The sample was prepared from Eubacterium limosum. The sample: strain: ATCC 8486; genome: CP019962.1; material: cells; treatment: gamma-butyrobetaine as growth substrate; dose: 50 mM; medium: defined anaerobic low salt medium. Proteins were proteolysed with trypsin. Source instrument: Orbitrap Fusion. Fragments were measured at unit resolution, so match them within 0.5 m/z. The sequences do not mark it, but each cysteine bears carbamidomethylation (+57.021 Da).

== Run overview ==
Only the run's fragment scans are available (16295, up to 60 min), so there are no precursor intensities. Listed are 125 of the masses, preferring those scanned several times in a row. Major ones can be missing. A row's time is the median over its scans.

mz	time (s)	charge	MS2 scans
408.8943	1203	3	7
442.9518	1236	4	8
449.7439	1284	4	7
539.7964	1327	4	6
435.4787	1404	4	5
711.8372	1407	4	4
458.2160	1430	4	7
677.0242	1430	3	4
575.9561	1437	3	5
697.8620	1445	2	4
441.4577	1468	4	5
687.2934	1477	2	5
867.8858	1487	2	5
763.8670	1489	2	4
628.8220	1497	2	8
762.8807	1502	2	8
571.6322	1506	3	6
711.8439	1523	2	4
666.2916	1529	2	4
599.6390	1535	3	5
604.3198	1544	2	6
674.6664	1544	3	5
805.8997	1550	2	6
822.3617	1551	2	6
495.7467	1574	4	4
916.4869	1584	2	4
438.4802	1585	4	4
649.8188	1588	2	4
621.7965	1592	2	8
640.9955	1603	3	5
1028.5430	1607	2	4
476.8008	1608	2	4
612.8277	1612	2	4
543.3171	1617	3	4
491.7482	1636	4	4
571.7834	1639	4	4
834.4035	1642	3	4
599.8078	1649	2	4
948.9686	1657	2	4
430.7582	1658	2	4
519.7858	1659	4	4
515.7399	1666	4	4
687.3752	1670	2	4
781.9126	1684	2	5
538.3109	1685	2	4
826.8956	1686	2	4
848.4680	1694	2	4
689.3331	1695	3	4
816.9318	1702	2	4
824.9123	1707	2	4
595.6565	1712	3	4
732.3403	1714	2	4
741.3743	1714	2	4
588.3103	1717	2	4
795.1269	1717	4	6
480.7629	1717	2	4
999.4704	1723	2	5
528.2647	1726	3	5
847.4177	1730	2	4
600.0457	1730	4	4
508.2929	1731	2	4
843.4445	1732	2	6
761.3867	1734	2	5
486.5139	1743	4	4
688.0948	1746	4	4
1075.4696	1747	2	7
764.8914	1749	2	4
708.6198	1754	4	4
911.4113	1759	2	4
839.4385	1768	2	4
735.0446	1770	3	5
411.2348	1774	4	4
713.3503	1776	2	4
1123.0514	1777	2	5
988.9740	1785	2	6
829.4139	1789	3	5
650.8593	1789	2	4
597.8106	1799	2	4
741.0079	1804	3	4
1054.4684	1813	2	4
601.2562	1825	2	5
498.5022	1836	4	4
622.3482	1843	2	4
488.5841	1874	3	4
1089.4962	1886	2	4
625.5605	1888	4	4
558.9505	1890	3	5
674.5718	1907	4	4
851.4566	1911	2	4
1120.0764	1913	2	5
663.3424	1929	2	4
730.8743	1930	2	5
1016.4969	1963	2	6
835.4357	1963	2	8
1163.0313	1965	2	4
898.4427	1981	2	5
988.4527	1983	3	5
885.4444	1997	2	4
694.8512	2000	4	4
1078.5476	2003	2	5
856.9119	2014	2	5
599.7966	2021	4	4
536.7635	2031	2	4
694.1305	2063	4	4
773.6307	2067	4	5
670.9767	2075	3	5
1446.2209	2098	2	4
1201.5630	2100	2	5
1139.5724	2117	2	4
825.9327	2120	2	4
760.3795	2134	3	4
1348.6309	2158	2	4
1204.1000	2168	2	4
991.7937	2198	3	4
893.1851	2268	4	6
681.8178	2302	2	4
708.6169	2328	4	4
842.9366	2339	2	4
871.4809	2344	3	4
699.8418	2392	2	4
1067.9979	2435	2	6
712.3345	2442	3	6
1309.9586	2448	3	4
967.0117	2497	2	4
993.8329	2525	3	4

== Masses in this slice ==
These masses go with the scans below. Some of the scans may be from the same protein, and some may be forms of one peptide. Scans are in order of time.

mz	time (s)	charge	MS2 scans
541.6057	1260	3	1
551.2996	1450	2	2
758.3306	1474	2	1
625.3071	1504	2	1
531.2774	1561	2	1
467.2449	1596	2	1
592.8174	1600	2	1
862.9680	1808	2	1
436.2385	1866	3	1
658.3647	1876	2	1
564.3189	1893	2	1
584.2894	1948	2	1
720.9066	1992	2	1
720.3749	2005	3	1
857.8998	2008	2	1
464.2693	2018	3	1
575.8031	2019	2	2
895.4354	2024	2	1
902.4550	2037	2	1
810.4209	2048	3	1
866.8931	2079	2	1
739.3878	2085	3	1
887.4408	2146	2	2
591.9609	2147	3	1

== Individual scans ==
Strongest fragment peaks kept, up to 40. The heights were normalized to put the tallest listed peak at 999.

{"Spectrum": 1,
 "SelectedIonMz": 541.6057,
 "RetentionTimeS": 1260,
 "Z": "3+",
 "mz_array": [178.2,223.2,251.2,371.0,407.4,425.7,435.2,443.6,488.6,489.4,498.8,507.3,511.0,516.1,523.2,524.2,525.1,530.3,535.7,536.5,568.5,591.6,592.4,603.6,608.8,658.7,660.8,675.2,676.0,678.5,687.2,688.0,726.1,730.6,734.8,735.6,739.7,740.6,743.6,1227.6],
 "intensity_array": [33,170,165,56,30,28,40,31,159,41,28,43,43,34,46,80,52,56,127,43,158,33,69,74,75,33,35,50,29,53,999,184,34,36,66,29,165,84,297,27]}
Fragment ions:
223.2: a2
251.2: b2
371.0: y6++
407.4: b4
435.2: y7++
488.6: y4
489.4: y4 isotope
511.0: b9++
568.5: b10++
592.4: b6
603.6: y5
658.7: y11++
675.2: b12++
687.2: y12++
734.8: y13-H2O++
743.6: y13++
Top hit: HIGVGQYQHDVNQK (very high, 99%)
Source protein: RNA-binding transcriptional accessory protein (B2M23_01315, A0AAC9QRE5)

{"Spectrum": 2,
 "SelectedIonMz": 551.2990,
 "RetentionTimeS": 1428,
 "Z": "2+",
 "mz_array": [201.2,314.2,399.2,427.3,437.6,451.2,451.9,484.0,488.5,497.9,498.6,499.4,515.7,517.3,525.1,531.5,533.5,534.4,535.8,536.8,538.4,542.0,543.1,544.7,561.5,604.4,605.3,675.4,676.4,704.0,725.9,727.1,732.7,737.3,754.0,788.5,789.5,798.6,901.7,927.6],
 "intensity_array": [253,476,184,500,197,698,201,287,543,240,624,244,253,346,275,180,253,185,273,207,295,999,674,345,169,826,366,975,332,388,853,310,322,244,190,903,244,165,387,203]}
Fragment ions:
201.2: b2
314.2: b3
399.2: a4
427.3: b4
451.2: y8++
515.7: y9++
517.3: y4
604.4: y5
605.3: y5 isotope
675.4: y6
676.4: y6 isotope
788.5: y7
789.5: y7 isotope
798.6: b8
901.7: y8
927.6: b9
Top hit: AEILASNVER (very high, 99%)
Source protein: RNA methyltransferase (B2M23_01295, A0AAC9QR84)

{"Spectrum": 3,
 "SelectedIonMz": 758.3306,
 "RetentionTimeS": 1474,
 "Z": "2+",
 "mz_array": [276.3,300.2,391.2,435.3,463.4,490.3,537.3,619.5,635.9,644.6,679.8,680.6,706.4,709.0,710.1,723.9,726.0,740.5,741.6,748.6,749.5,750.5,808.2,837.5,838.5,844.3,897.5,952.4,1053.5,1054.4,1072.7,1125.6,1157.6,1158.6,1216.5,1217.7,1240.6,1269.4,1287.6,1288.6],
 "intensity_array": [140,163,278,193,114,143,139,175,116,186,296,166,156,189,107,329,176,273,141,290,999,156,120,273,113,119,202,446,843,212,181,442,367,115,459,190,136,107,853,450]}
Fragment ions:
276.3: y2
300.2: b3
391.2: y3
435.3: a4
463.4: b4
490.3: y4
619.5: y5
644.6: y11++
709.0: y12++
749.5: prec-H2O++
837.5: y7
838.5: y7 isotope
897.5: b8
952.4: y8
1053.5: y9
1054.4: y9 isotope
1125.6: b10
1216.5: y10
1217.7: y10 isotope
1240.6: b11
1287.6: y11
1288.6: y11 isotope
Top hit: VEAYTDSMEVDEK (very high, 99%)
Source protein: YicC family protein (B2M23_10000, A0AAC9QUG9)

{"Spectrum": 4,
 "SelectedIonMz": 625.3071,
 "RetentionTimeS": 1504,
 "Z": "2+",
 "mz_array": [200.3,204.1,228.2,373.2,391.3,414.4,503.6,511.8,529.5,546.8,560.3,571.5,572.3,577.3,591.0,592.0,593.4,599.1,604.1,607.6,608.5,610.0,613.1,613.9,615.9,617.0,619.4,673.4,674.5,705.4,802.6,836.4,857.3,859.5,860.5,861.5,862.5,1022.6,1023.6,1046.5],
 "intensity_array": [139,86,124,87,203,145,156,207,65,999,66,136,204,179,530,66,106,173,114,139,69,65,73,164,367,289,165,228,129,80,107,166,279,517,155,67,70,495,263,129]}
Fragment ions:
200.3: a2
204.1: y2
228.2: b2
373.2: b3-H2O
391.3: b3
414.4: y4
511.8: y10++
529.5: y5
560.3: b5-NH3
577.3: b5
615.9: prec-H2O++
673.4: y7
674.5: y7 isotope
802.6: y8
836.4: b8
859.5: y9
860.5: y9 isotope
1022.6: y10
1023.6: y10 isotope
1046.5: b10
Top hit: NLYGEGSDPIGK (very high, 99%)
Source protein: MacB protein (B2M23_15270, A0AAC9QW10)

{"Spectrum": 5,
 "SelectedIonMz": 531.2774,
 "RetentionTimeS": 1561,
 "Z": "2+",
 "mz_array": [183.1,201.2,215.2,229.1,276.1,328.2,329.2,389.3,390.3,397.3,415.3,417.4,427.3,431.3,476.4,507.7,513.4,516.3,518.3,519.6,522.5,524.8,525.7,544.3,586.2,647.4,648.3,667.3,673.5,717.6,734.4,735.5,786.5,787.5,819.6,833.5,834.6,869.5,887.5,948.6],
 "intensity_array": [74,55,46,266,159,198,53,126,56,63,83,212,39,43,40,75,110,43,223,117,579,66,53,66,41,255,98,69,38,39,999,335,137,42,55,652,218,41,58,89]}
Fragment ions:
201.2: a2
229.1: b2
276.1: y2
328.2: b3
389.3: y3
397.3: b4-H2O
415.3: b4
417.4: y7++
516.3: a5
518.3: y4
522.5: prec-H2O++
544.3: b5
647.4: y5
648.3: y5 isotope
673.5: b6
734.4: y6
735.5: y6 isotope
786.5: b7
787.5: b7 isotope
833.5: y7
834.6: y7 isotope
869.5: b8-H2O
887.5: b8
948.6: y8
Top hit: LDVSEELTR (very high, 99%)
Source protein: YicC family protein (B2M23_10000, A0AAC9QUG9)

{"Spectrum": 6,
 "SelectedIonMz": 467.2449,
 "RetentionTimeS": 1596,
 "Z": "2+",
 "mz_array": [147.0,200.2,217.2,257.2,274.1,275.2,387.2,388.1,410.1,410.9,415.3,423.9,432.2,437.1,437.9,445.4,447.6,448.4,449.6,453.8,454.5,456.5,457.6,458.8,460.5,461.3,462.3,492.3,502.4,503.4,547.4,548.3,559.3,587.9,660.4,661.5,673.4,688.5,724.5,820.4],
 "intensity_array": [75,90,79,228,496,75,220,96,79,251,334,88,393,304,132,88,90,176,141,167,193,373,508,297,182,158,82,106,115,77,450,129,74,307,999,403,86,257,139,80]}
Fragment ions:
274.1: b2
387.2: b3
410.9: y7++
432.2: y4
502.4: b4
547.4: y5
548.3: y5 isotope
660.4: y6
661.5: y6 isotope
820.4: y7
Top hit: ICIDISGR (very high, 99%)
Source protein: Imidazoleglycerol-phosphate dehydratase (hisB, A0AAC9QSD8)

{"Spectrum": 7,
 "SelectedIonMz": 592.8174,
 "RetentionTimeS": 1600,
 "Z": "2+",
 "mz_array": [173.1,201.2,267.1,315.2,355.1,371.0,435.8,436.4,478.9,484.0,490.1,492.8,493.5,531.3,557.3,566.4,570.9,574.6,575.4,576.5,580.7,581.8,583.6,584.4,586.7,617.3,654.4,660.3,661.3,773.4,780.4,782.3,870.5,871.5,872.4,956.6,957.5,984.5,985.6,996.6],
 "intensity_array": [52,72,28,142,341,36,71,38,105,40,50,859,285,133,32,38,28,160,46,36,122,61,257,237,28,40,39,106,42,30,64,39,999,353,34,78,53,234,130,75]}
Fragment ions:
173.1: a2
201.2: b2
315.2: b3
435.8: y7++
492.8: y8++
531.3: y4
583.6: prec-H2O++
654.4: b6
660.3: y5
661.3: y5 isotope
773.4: y6
870.5: y7
871.5: y7 isotope
984.5: y8
985.6: y8 isotope
Top hit: SLNPIEENIR (very high, 99%)
Source protein: YicC family protein (B2M23_10000, A0AAC9QUG9)

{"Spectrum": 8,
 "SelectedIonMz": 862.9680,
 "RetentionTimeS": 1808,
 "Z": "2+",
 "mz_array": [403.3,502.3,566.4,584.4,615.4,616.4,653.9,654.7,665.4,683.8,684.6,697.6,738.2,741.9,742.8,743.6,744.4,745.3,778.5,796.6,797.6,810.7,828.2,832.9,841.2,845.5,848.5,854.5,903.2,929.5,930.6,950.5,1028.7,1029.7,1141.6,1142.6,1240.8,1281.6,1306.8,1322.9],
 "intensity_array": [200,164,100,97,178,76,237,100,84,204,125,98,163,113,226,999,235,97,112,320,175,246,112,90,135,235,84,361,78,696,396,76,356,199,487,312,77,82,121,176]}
Fragment ions:
403.3: y3
502.3: y4
566.4: b6-H2O
584.4: b6
615.4: y5
616.4: y5 isotope
697.6: b7
741.9: y14++
778.5: b8-H2O
796.6: b8
797.6: b8 isotope
929.5: y8
930.6: y8 isotope
1028.7: y9
1029.7: y9 isotope
1141.6: y10
1142.6: y10 isotope
1240.8: y11
1322.9: b13
Top hit: LEGQGVLVANELVNNR (very high, 99%)
Source protein: RNA methyltransferase (B2M23_01295, A0AAC9QR84)

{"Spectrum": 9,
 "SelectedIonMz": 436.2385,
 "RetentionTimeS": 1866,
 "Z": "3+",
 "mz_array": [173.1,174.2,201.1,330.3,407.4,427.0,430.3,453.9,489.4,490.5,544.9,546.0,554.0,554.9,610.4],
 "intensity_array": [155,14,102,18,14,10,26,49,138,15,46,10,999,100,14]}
Fragment ions:
173.1: a2
201.1: b2
430.3: prec-H2O+++
453.9: y7++
489.4: y8++
544.9: y9-H2O++
554.0: y9++
Top hit: SLEAFLEDVKR (high, 90%)
Source protein: DUF6485 family protein (PTZ04_07345, A0ABT5UMD6)

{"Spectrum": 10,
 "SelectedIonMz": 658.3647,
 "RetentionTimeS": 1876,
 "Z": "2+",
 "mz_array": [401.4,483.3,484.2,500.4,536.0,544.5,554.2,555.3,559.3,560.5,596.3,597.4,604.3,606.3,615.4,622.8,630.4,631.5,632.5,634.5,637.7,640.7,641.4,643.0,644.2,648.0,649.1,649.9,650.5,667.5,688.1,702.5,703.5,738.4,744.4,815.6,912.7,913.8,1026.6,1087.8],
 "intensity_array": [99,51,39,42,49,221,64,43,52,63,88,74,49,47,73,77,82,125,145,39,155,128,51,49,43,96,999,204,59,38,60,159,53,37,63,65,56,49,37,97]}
Fragment ions:
401.4: y3
483.3: b5-H2O
500.4: y4
544.5: y10++
596.3: b6-H2O
615.4: y5
649.1: prec-H2O++
702.5: y6
703.5: y6 isotope
815.6: y7
912.7: y8-NH3
1087.8: y10
Top hit: EVTGNLSDVLLR (very high, 99%)
Source protein: RNA-binding transcriptional accessory protein (B2M23_01315, A0AAC9QRE5)

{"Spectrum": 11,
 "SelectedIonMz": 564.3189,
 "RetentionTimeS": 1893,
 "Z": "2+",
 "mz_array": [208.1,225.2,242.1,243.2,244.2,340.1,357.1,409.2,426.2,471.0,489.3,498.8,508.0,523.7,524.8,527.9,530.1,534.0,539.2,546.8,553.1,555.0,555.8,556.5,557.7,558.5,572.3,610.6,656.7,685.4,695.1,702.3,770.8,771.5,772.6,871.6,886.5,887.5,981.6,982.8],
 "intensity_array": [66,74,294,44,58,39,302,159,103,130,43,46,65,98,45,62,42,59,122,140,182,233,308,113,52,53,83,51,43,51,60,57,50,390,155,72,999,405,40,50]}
Fragment ions:
225.2: b2-NH3
242.1: b2
340.1: b3-NH3
357.1: b3
426.2: a4
508.0: y9++
539.2: a5
555.8: prec-H2O++
771.5: y7
772.6: y7 isotope
886.5: y8
887.5: y8 isotope
981.6: b9
Top hit: LQDPLSDLVK (high, 90%)
Source protein: RNA-binding transcriptional accessory protein (B2M23_01315, A0AAC9QRE5)

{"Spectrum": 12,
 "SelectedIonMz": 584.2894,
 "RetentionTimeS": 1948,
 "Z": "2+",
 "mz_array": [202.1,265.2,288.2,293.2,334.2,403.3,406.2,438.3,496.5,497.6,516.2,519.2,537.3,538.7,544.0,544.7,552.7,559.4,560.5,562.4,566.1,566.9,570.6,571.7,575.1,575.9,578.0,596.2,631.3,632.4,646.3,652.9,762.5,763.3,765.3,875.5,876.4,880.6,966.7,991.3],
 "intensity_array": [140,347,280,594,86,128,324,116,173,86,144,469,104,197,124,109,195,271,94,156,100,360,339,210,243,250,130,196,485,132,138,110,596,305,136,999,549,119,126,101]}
Fragment ions:
265.2: a2
288.2: y2
293.2: b2
403.3: y3
406.2: b3
438.3: y7++
516.2: y4
519.2: b4-H2O
537.3: b4
575.1: prec-H2O++
631.3: y5
632.4: y5 isotope
762.5: y6
763.3: y6 isotope
765.3: b6
875.5: y7
876.4: y7 isotope
Top hit: YELMDIDLR (very high, 99%)
Source protein: RNA methyltransferase (B2M23_01295, A0AAC9QR84)

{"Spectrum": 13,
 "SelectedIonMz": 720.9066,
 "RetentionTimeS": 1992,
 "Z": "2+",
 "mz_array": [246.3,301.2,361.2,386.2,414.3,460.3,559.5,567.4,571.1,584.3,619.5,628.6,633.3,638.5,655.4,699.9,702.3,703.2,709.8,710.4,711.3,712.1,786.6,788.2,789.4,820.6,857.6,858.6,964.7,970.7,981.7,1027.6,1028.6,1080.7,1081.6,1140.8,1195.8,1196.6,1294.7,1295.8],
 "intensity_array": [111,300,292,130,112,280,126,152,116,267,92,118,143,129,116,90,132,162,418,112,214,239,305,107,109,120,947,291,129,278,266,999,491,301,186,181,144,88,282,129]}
Fragment ions:
246.3: y2
301.2: b3
361.2: y3
386.2: a4
414.3: b4
460.3: y4
559.5: y5
567.4: b6-NH3
571.1: y11++
584.3: b6
628.6: y12++
638.5: b7-NH3
655.4: b7
712.1: prec-H2O++
786.6: y7
857.6: y8
858.6: y8 isotope
964.7: b10-NH3
970.7: y9
981.7: b10
1027.6: y10
1028.6: y10 isotope
1080.7: b11
1081.6: b11 isotope
1140.8: y11
1195.8: b12
1196.6: b12 isotope
1294.7: b13
1295.8: b13 isotope
Top hit: ANDIGIANLVVDVK (very high, 99%)
Source protein: YicC family protein (B2M23_10000, A0AAC9QUG9)

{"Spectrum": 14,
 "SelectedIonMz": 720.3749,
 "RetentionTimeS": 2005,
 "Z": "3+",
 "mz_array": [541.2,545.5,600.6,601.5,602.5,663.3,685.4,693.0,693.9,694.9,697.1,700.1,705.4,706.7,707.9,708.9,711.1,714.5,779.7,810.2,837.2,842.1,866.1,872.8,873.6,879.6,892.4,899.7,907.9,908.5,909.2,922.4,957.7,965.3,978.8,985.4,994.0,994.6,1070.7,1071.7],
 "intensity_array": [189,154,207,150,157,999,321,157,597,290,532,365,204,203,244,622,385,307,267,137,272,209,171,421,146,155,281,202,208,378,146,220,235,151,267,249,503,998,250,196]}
Fragment ions:
545.5: b11++
600.6: y6
663.3: y19+++
697.1: y20+++
714.5: prec-H2O+++
779.7: y14++
837.2: y15++
872.8: y16++
922.4: b18++
957.7: y9
978.8: b19++
994.0: y19++
1070.7: y10
1071.7: y10 isotope
Top hit: ATGDAADNHHVLEDIGILLGK (very high, 99%)
Source protein: Imidazoleglycerol-phosphate dehydratase (hisB, A0AAC9QSD8)

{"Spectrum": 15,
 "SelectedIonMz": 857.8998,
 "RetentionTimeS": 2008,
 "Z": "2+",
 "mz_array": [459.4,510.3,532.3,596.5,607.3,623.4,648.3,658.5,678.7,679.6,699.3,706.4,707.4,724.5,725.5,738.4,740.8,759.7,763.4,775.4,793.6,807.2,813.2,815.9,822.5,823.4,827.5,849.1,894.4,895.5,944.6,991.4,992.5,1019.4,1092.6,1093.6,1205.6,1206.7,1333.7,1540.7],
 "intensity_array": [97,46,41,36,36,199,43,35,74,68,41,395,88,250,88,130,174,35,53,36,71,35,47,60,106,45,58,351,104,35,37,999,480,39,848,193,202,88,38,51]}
Fragment ions:
510.3: b4
623.4: b5
648.3: y5
658.5: y11-H2O++
706.4: b6-H2O
724.5: b6
725.5: b6 isotope
740.8: y12++
763.4: y6
793.6: a7
849.1: prec-H2O++
894.4: y7
895.5: y7 isotope
991.4: y8
992.5: y8 isotope
1092.6: y9
1093.6: y9 isotope
1205.6: y10
1206.7: y10 isotope
1333.7: y11
1540.7: b13
Top hit: YAFQLTPMDEALCR (very high, 99%)
Source protein: Imidazoleglycerol-phosphate dehydratase (hisB, A0AAC9QSD8)

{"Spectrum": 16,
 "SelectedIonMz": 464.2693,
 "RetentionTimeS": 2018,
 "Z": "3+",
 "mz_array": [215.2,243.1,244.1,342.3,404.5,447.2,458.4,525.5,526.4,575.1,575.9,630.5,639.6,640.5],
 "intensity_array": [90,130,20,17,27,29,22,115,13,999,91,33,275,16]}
Fragment ions:
215.2: a2
243.1: b2
342.3: b3
404.5: y7++
458.4: prec-H2O+++
525.5: y9++
575.1: y10++
630.5: y11-H2O++
639.6: y11++
Top hit: IEVLELLEHAPK (high, 90%)
Source protein: RQC P-site tRNA stabilizing factor (rqcP, A0AAC9W2Q5)

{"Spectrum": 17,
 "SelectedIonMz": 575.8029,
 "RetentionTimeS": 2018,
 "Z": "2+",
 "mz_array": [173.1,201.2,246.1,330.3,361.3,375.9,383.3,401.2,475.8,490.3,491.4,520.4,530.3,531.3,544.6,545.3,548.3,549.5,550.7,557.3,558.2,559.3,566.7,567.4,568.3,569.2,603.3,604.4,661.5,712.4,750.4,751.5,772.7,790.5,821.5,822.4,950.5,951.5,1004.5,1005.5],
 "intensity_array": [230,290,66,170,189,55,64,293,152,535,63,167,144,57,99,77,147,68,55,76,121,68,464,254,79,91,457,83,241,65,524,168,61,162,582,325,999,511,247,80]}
Relative to scan 9, this peptide measures about 156.10 Da lighter. The peaks in common include that scan's b2. Shifted by that mass, divided by the ion's charge: scan 9's y7++ to 375.9 (y6++ here), y9++ to 475.8 (y8++ here).
Fragment ions:
173.1: a2
201.2: b2
246.1: y2
330.3: b3
361.3: y3
375.9: y6++
383.3: b4-H2O
401.2: b4
475.8: y8++
490.3: y4
491.4: y4 isotope
520.4: a5
530.3: b5-H2O
531.3: b5-H2O isotope
548.3: b5
549.5: b5 isotope
566.7: prec-H2O++
603.3: y5
604.4: y5 isotope
661.5: b6
750.4: y6
751.5: y6 isotope
790.5: b7
821.5: y7
822.4: y7 isotope
950.5: y8
951.5: y8 isotope
1004.5: b9
1005.5: b9 isotope
Top hit: SLEAFLEDVK (very high, 99%)
Source protein: DUF6485 family protein (PTZ04_07345, A0ABT5UMD6)

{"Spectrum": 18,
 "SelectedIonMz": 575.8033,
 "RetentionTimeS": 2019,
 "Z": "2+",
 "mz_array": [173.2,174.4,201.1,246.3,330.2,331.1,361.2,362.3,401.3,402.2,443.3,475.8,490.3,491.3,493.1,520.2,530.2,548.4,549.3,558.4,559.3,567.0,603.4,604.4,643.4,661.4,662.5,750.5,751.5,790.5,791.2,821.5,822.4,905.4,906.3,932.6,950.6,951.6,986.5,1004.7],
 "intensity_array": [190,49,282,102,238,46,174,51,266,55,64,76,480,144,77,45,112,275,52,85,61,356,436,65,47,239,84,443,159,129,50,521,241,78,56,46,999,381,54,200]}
The same precursor as scan 17 and at about the same time. Shared peaks include scan 17's y2, y3, y4, y5, y6, y7, y8 and y8++.
Fragment ions:
173.2: a2
201.1: b2
246.3: y2
330.2: b3
361.2: y3
362.3: y3 isotope
401.3: b4
402.2: b4 isotope
475.8: y8++
490.3: y4
491.3: y4 isotope
530.2: b5-H2O
548.4: b5
549.3: b5 isotope
567.0: prec-H2O++
603.4: y5
604.4: y5 isotope
643.4: b6-H2O
661.4: b6
662.5: b6 isotope
750.5: y6
751.5: y6 isotope
790.5: b7
821.5: y7
822.4: y7 isotope
905.4: b8
906.3: b8 isotope
932.6: y8-H2O
950.6: y8
951.6: y8 isotope
986.5: b9-H2O
1004.7: b9
Top hit: SLEAFLEDVK (very high, 99%)
Source protein: DUF6485 family protein (PTZ04_07345, A0ABT5UMD6)

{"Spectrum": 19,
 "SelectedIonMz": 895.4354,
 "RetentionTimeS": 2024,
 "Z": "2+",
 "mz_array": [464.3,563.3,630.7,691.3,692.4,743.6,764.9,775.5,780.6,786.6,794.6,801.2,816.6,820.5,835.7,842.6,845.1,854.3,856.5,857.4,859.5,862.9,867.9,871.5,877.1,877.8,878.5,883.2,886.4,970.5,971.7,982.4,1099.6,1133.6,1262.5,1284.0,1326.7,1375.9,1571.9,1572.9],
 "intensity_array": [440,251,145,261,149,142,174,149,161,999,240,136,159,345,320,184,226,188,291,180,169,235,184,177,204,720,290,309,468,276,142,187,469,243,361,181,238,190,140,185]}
Fragment ions:
464.3: y4
563.3: y5
691.3: y6
692.4: y6 isotope
786.6: b7 or y14++
820.5: y7
886.4: prec-H2O++
970.5: b9
971.7: b9 isotope
1099.6: b10
1133.6: y10
1262.5: y11
1326.7: b12
1375.9: y12
1571.9: y14
Top hit: M[Oxidation]APVLEEALEQVDSSR (very high, 99%)
Source protein: YicC family protein (B2M23_10000, A0AAC9QUG9)

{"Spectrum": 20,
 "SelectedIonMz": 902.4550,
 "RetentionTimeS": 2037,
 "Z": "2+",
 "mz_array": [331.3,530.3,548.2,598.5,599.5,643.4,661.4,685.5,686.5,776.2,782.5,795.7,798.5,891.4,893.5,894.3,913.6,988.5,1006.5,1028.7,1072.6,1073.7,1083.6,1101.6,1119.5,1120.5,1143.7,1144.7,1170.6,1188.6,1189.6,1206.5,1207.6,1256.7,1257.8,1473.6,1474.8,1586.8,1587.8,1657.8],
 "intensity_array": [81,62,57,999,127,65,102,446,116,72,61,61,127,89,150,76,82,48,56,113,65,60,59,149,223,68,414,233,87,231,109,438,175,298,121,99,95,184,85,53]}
Fragment ions:
331.3: y3
530.3: b5-H2O
548.2: b5
598.5: y6
599.5: y6 isotope
643.4: b6-H2O
661.4: b6
685.5: y7
686.5: y7 isotope
776.2: b7
795.7: y15++
798.5: y8
891.4: b8
893.5: prec-H2O++
894.3: prec-NH3++
913.6: y9
988.5: b9-H2O
1006.5: b9
1028.7: y10
1101.6: b10-H2O
1119.5: b10
1120.5: b10 isotope
1143.7: y11
1144.7: y11 isotope
1188.6: b11-H2O
1189.6: b11-H2O isotope
1206.5: b11
1207.6: b11 isotope
1256.7: y12
1257.8: y12 isotope
1473.6: b14
1474.8: y14
1586.8: b15
1587.8: b15 isotope
1657.8: b16
Top hit: TLDSMIDDDLSPGLIAK (very high, 99%)
Source protein: YicC family protein (B2M23_10000, A0AAC9QUG9)

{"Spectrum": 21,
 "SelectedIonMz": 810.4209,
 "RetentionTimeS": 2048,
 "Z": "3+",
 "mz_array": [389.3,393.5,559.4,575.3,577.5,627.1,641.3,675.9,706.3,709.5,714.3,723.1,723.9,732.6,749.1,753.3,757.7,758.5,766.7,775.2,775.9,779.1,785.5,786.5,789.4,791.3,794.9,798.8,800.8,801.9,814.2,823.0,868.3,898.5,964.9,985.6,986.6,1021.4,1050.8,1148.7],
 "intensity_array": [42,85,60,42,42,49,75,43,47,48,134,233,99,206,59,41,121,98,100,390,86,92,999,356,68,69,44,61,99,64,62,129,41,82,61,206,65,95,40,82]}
Fragment ions:
389.3: y3
393.5: y7++
559.4: y5
641.3: b11++
714.3: b12-H2O++ or b12-NH3++
723.1: b12++
757.7: b13-H2O++
766.7: b13++
785.5: y7
786.5: y7 isotope
823.0: b14++
868.3: b7
898.5: y8
985.6: y9
986.6: y9 isotope
1021.4: b18++
1148.7: y10
Top hit: FDNLHLQGDQLYSLPEGITLR (very high, 99%)
Source protein: RNA methyltransferase (B2M23_01295, A0AAC9QR84)

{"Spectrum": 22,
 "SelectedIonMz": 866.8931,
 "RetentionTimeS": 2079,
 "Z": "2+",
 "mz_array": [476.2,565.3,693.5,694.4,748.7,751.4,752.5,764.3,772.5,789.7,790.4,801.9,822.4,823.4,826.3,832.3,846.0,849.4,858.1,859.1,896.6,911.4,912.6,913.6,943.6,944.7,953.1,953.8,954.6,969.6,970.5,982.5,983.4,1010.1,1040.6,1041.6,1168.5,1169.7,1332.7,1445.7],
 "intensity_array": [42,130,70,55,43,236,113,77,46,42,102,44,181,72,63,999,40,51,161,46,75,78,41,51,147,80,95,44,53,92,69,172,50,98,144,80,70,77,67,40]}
Fragment ions:
565.3: y4
693.5: b6
694.4: y5
751.4: y6
752.5: y6 isotope
764.3: b7
822.4: y7
823.4: y7 isotope
858.1: prec-H2O++
911.4: b8
912.6: b8 isotope
969.6: y8
970.5: y8 isotope
982.5: b9
983.4: b9 isotope
1040.6: y9
1041.6: y9 isotope
1168.5: b11
1169.7: y10
1332.7: y11
Top hit: DLGDYEAFAGEYLNR (very high, 99%)
Source protein: RNA methyltransferase (B2M23_01295, A0AAC9QR84)

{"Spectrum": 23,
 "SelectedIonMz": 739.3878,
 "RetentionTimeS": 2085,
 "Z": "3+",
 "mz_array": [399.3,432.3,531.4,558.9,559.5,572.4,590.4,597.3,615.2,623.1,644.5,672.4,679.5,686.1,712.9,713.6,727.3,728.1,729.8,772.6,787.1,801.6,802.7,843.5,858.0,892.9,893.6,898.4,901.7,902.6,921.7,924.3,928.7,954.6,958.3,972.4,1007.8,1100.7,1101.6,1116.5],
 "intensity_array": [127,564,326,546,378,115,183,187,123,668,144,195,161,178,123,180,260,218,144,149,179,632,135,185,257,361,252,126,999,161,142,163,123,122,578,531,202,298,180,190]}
Fragment ions:
432.3: y4
531.4: y5
558.9: y10++
572.4: y15+++
590.4: b11-H2O++
597.3: b6-H2O
623.1: y11++
644.5: y6
672.4: y18+++
679.5: y12++
713.6: b13-H2O++
787.1: b14++
801.6: y14++
843.5: b15++
858.0: y15++
892.9: b16++
901.7: y16++
921.7: b17++
954.6: b9-H2O
958.3: y17++
972.4: b18++ or b9
1007.8: y18++
1100.7: b10
1101.6: b10 isotope
1116.5: y10
Top hit: SDVLSIEDLKPDMELVGTVR (very high, 99%)
Source protein: RNA-binding transcriptional accessory protein (B2M23_01315, A0AAC9QRE5)

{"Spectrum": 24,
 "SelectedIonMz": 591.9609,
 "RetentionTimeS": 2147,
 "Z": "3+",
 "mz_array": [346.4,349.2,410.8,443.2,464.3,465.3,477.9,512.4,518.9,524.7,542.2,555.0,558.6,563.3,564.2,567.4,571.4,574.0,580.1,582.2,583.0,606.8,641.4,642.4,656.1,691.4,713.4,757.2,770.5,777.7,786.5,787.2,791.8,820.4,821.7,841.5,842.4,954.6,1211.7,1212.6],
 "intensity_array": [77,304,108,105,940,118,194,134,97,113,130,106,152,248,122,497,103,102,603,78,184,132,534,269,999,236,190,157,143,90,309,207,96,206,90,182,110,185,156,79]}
Relative to scan 19, this peptide measures about 16.00 Da lighter. The peaks in common include scan 19's y4, y5, y6 and y7. Moved by the same mass: scan 19's b9 to 954.6.
Fragment ions:
346.4: y6++
349.2: y3
410.8: y7++
464.3: y4
465.3: y4 isotope
477.9: b9++
512.4: b5
563.3: y5
564.2: y5 isotope
567.4: y10++
606.8: b11++
641.4: b6
642.4: b6 isotope
656.1: b12++
691.4: y6
713.4: b13++
757.2: b14++
770.5: b7
786.5: y14++
820.4: y7
841.5: b8
842.4: b8 isotope
954.6: b9
1211.7: b11
1212.6: b11 isotope
Top hit: MAPVLEEALEQVDSSR (very high, 99%)
Source protein: YicC family protein (B2M23_10000, A0AAC9QUG9)

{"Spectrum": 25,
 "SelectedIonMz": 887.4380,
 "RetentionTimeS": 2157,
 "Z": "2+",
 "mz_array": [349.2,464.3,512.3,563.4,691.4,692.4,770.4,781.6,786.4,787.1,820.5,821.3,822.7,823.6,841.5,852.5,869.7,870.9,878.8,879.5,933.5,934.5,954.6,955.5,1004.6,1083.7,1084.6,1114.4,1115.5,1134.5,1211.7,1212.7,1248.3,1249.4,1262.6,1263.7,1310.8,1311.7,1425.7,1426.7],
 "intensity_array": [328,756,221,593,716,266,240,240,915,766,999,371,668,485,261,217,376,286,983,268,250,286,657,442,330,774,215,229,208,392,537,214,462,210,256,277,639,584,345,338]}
Same neutral mass as scan 24, in a different charge state and at about the same time. The peaks in common include that scan's b9, b11, y3, y4, y5, y6, y7 and y14++.
Fragment ions:
349.2: y3
464.3: y4
512.3: b5
563.4: y5
691.4: y6
692.4: y6 isotope
770.4: b7
786.4: y14++
820.5: y7
821.3: y7 isotope
841.5: b8
878.8: prec-H2O++
933.5: y8
954.6: b9
955.5: b9 isotope
1004.6: y9
1083.7: b10
1084.6: b10 isotope
1211.7: b11
1212.7: b11 isotope
1262.6: y11
1310.8: b12
1311.7: b12 isotope
1425.7: b13
1426.7: b13 isotope
Top hit: MAPVLEEALEQVDSSR (very high, 99%)
Source protein: YicC family protein (B2M23_10000, A0AAC9QUG9)

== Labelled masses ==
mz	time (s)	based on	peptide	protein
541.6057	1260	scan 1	HIGVGQYQHDVNQK	RNA-binding transcriptional accessory protein (A0AAC9QRE5)
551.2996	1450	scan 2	AEILASNVER	RNA methyltransferase (A0AAC9QR84)
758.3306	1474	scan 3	VEAYTDSMEVDEK	YicC family protein (A0AAC9QUG9)
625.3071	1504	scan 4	NLYGEGSDPIGK	MacB protein (A0AAC9QW10)
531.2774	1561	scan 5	LDVSEELTR	YicC family protein (A0AAC9QUG9)
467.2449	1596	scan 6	ICIDISGR	hisB
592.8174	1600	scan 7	SLNPIEENIR	YicC family protein (A0AAC9QUG9)
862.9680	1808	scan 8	LEGQGVLVANELVNNR	RNA methyltransferase (A0AAC9QR84)
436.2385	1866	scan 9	SLEAFLEDVKR	DUF6485 family protein (A0ABT5UMD6)
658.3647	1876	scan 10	EVTGNLSDVLLR	RNA-binding transcriptional accessory protein (A0AAC9QRE5)
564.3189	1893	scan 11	LQDPLSDLVK	RNA-binding transcriptional accessory protein (A0AAC9QRE5)
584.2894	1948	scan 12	YELMDIDLR	RNA methyltransferase (A0AAC9QR84)
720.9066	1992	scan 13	ANDIGIANLVVDVK	YicC family protein (A0AAC9QUG9)
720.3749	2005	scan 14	ATGDAADNHHVLEDIGILLGK	hisB
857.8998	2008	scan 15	YAFQLTPMDEALCR	hisB
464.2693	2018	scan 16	IEVLELLEHAPK	rqcP
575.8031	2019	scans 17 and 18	SLEAFLEDVK	DUF6485 family protein (A0ABT5UMD6)
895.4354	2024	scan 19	M[Oxidation]APVLEEALEQVDSSR	YicC family protein (A0AAC9QUG9)
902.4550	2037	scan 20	TLDSMIDDDLSPGLIAK	YicC family protein (A0AAC9QUG9)
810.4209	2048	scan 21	FDNLHLQGDQLYSLPEGITLR	RNA methyltransferase (A0AAC9QR84)
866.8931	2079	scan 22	DLGDYEAFAGEYLNR	RNA methyltransferase (A0AAC9QR84)
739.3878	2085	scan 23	SDVLSIEDLKPDMELVGTVR	RNA-binding transcriptional accessory protein (A0AAC9QRE5)
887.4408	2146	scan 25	MAPVLEEALEQVDSSR	YicC family protein (A0AAC9QUG9)
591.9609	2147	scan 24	MAPVLEEALEQVDSSR	YicC family protein (A0AAC9QUG9)

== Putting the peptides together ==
- Scans 1, 10, 11 and 23: 4 peptides of RNA-binding transcriptional accessory protein (B2M23_01315, A0AAC9QRE5). These scans cover residues 41-52, 439-448, 453-466 and 635-654 of its 716 residues.
- Scans 2, 8, 12, 21 and 22: 5 peptides of RNA methyltransferase (B2M23_01295, A0AAC9QR84). These scans cover residues 124-149, 252-260, 327-341 and 343-363 of its 462 residues.
- Scans 3, 5, 7, 13, 19, 20, 24 and 25: 6 peptides of YicC family protein (B2M23_10000, A0AAC9QUG9). These scans cover residues 40-49, 96-112, 133-148, 192-204, 217-225 and 266-279 of its 293 residues.
- Scans 6, 14 and 15: 3 peptides of Imidazoleglycerol-phosphate dehydratase (hisB, A0AAC9QSD8). These scans cover residues 56-76 and 91-112 of its 195 residues.
- Scans 9, 17 and 18: 2 peptides of DUF6485 family protein (PTZ04_07345, A0ABT5UMD6). These scans cover residues 68-78 of its 82 residues.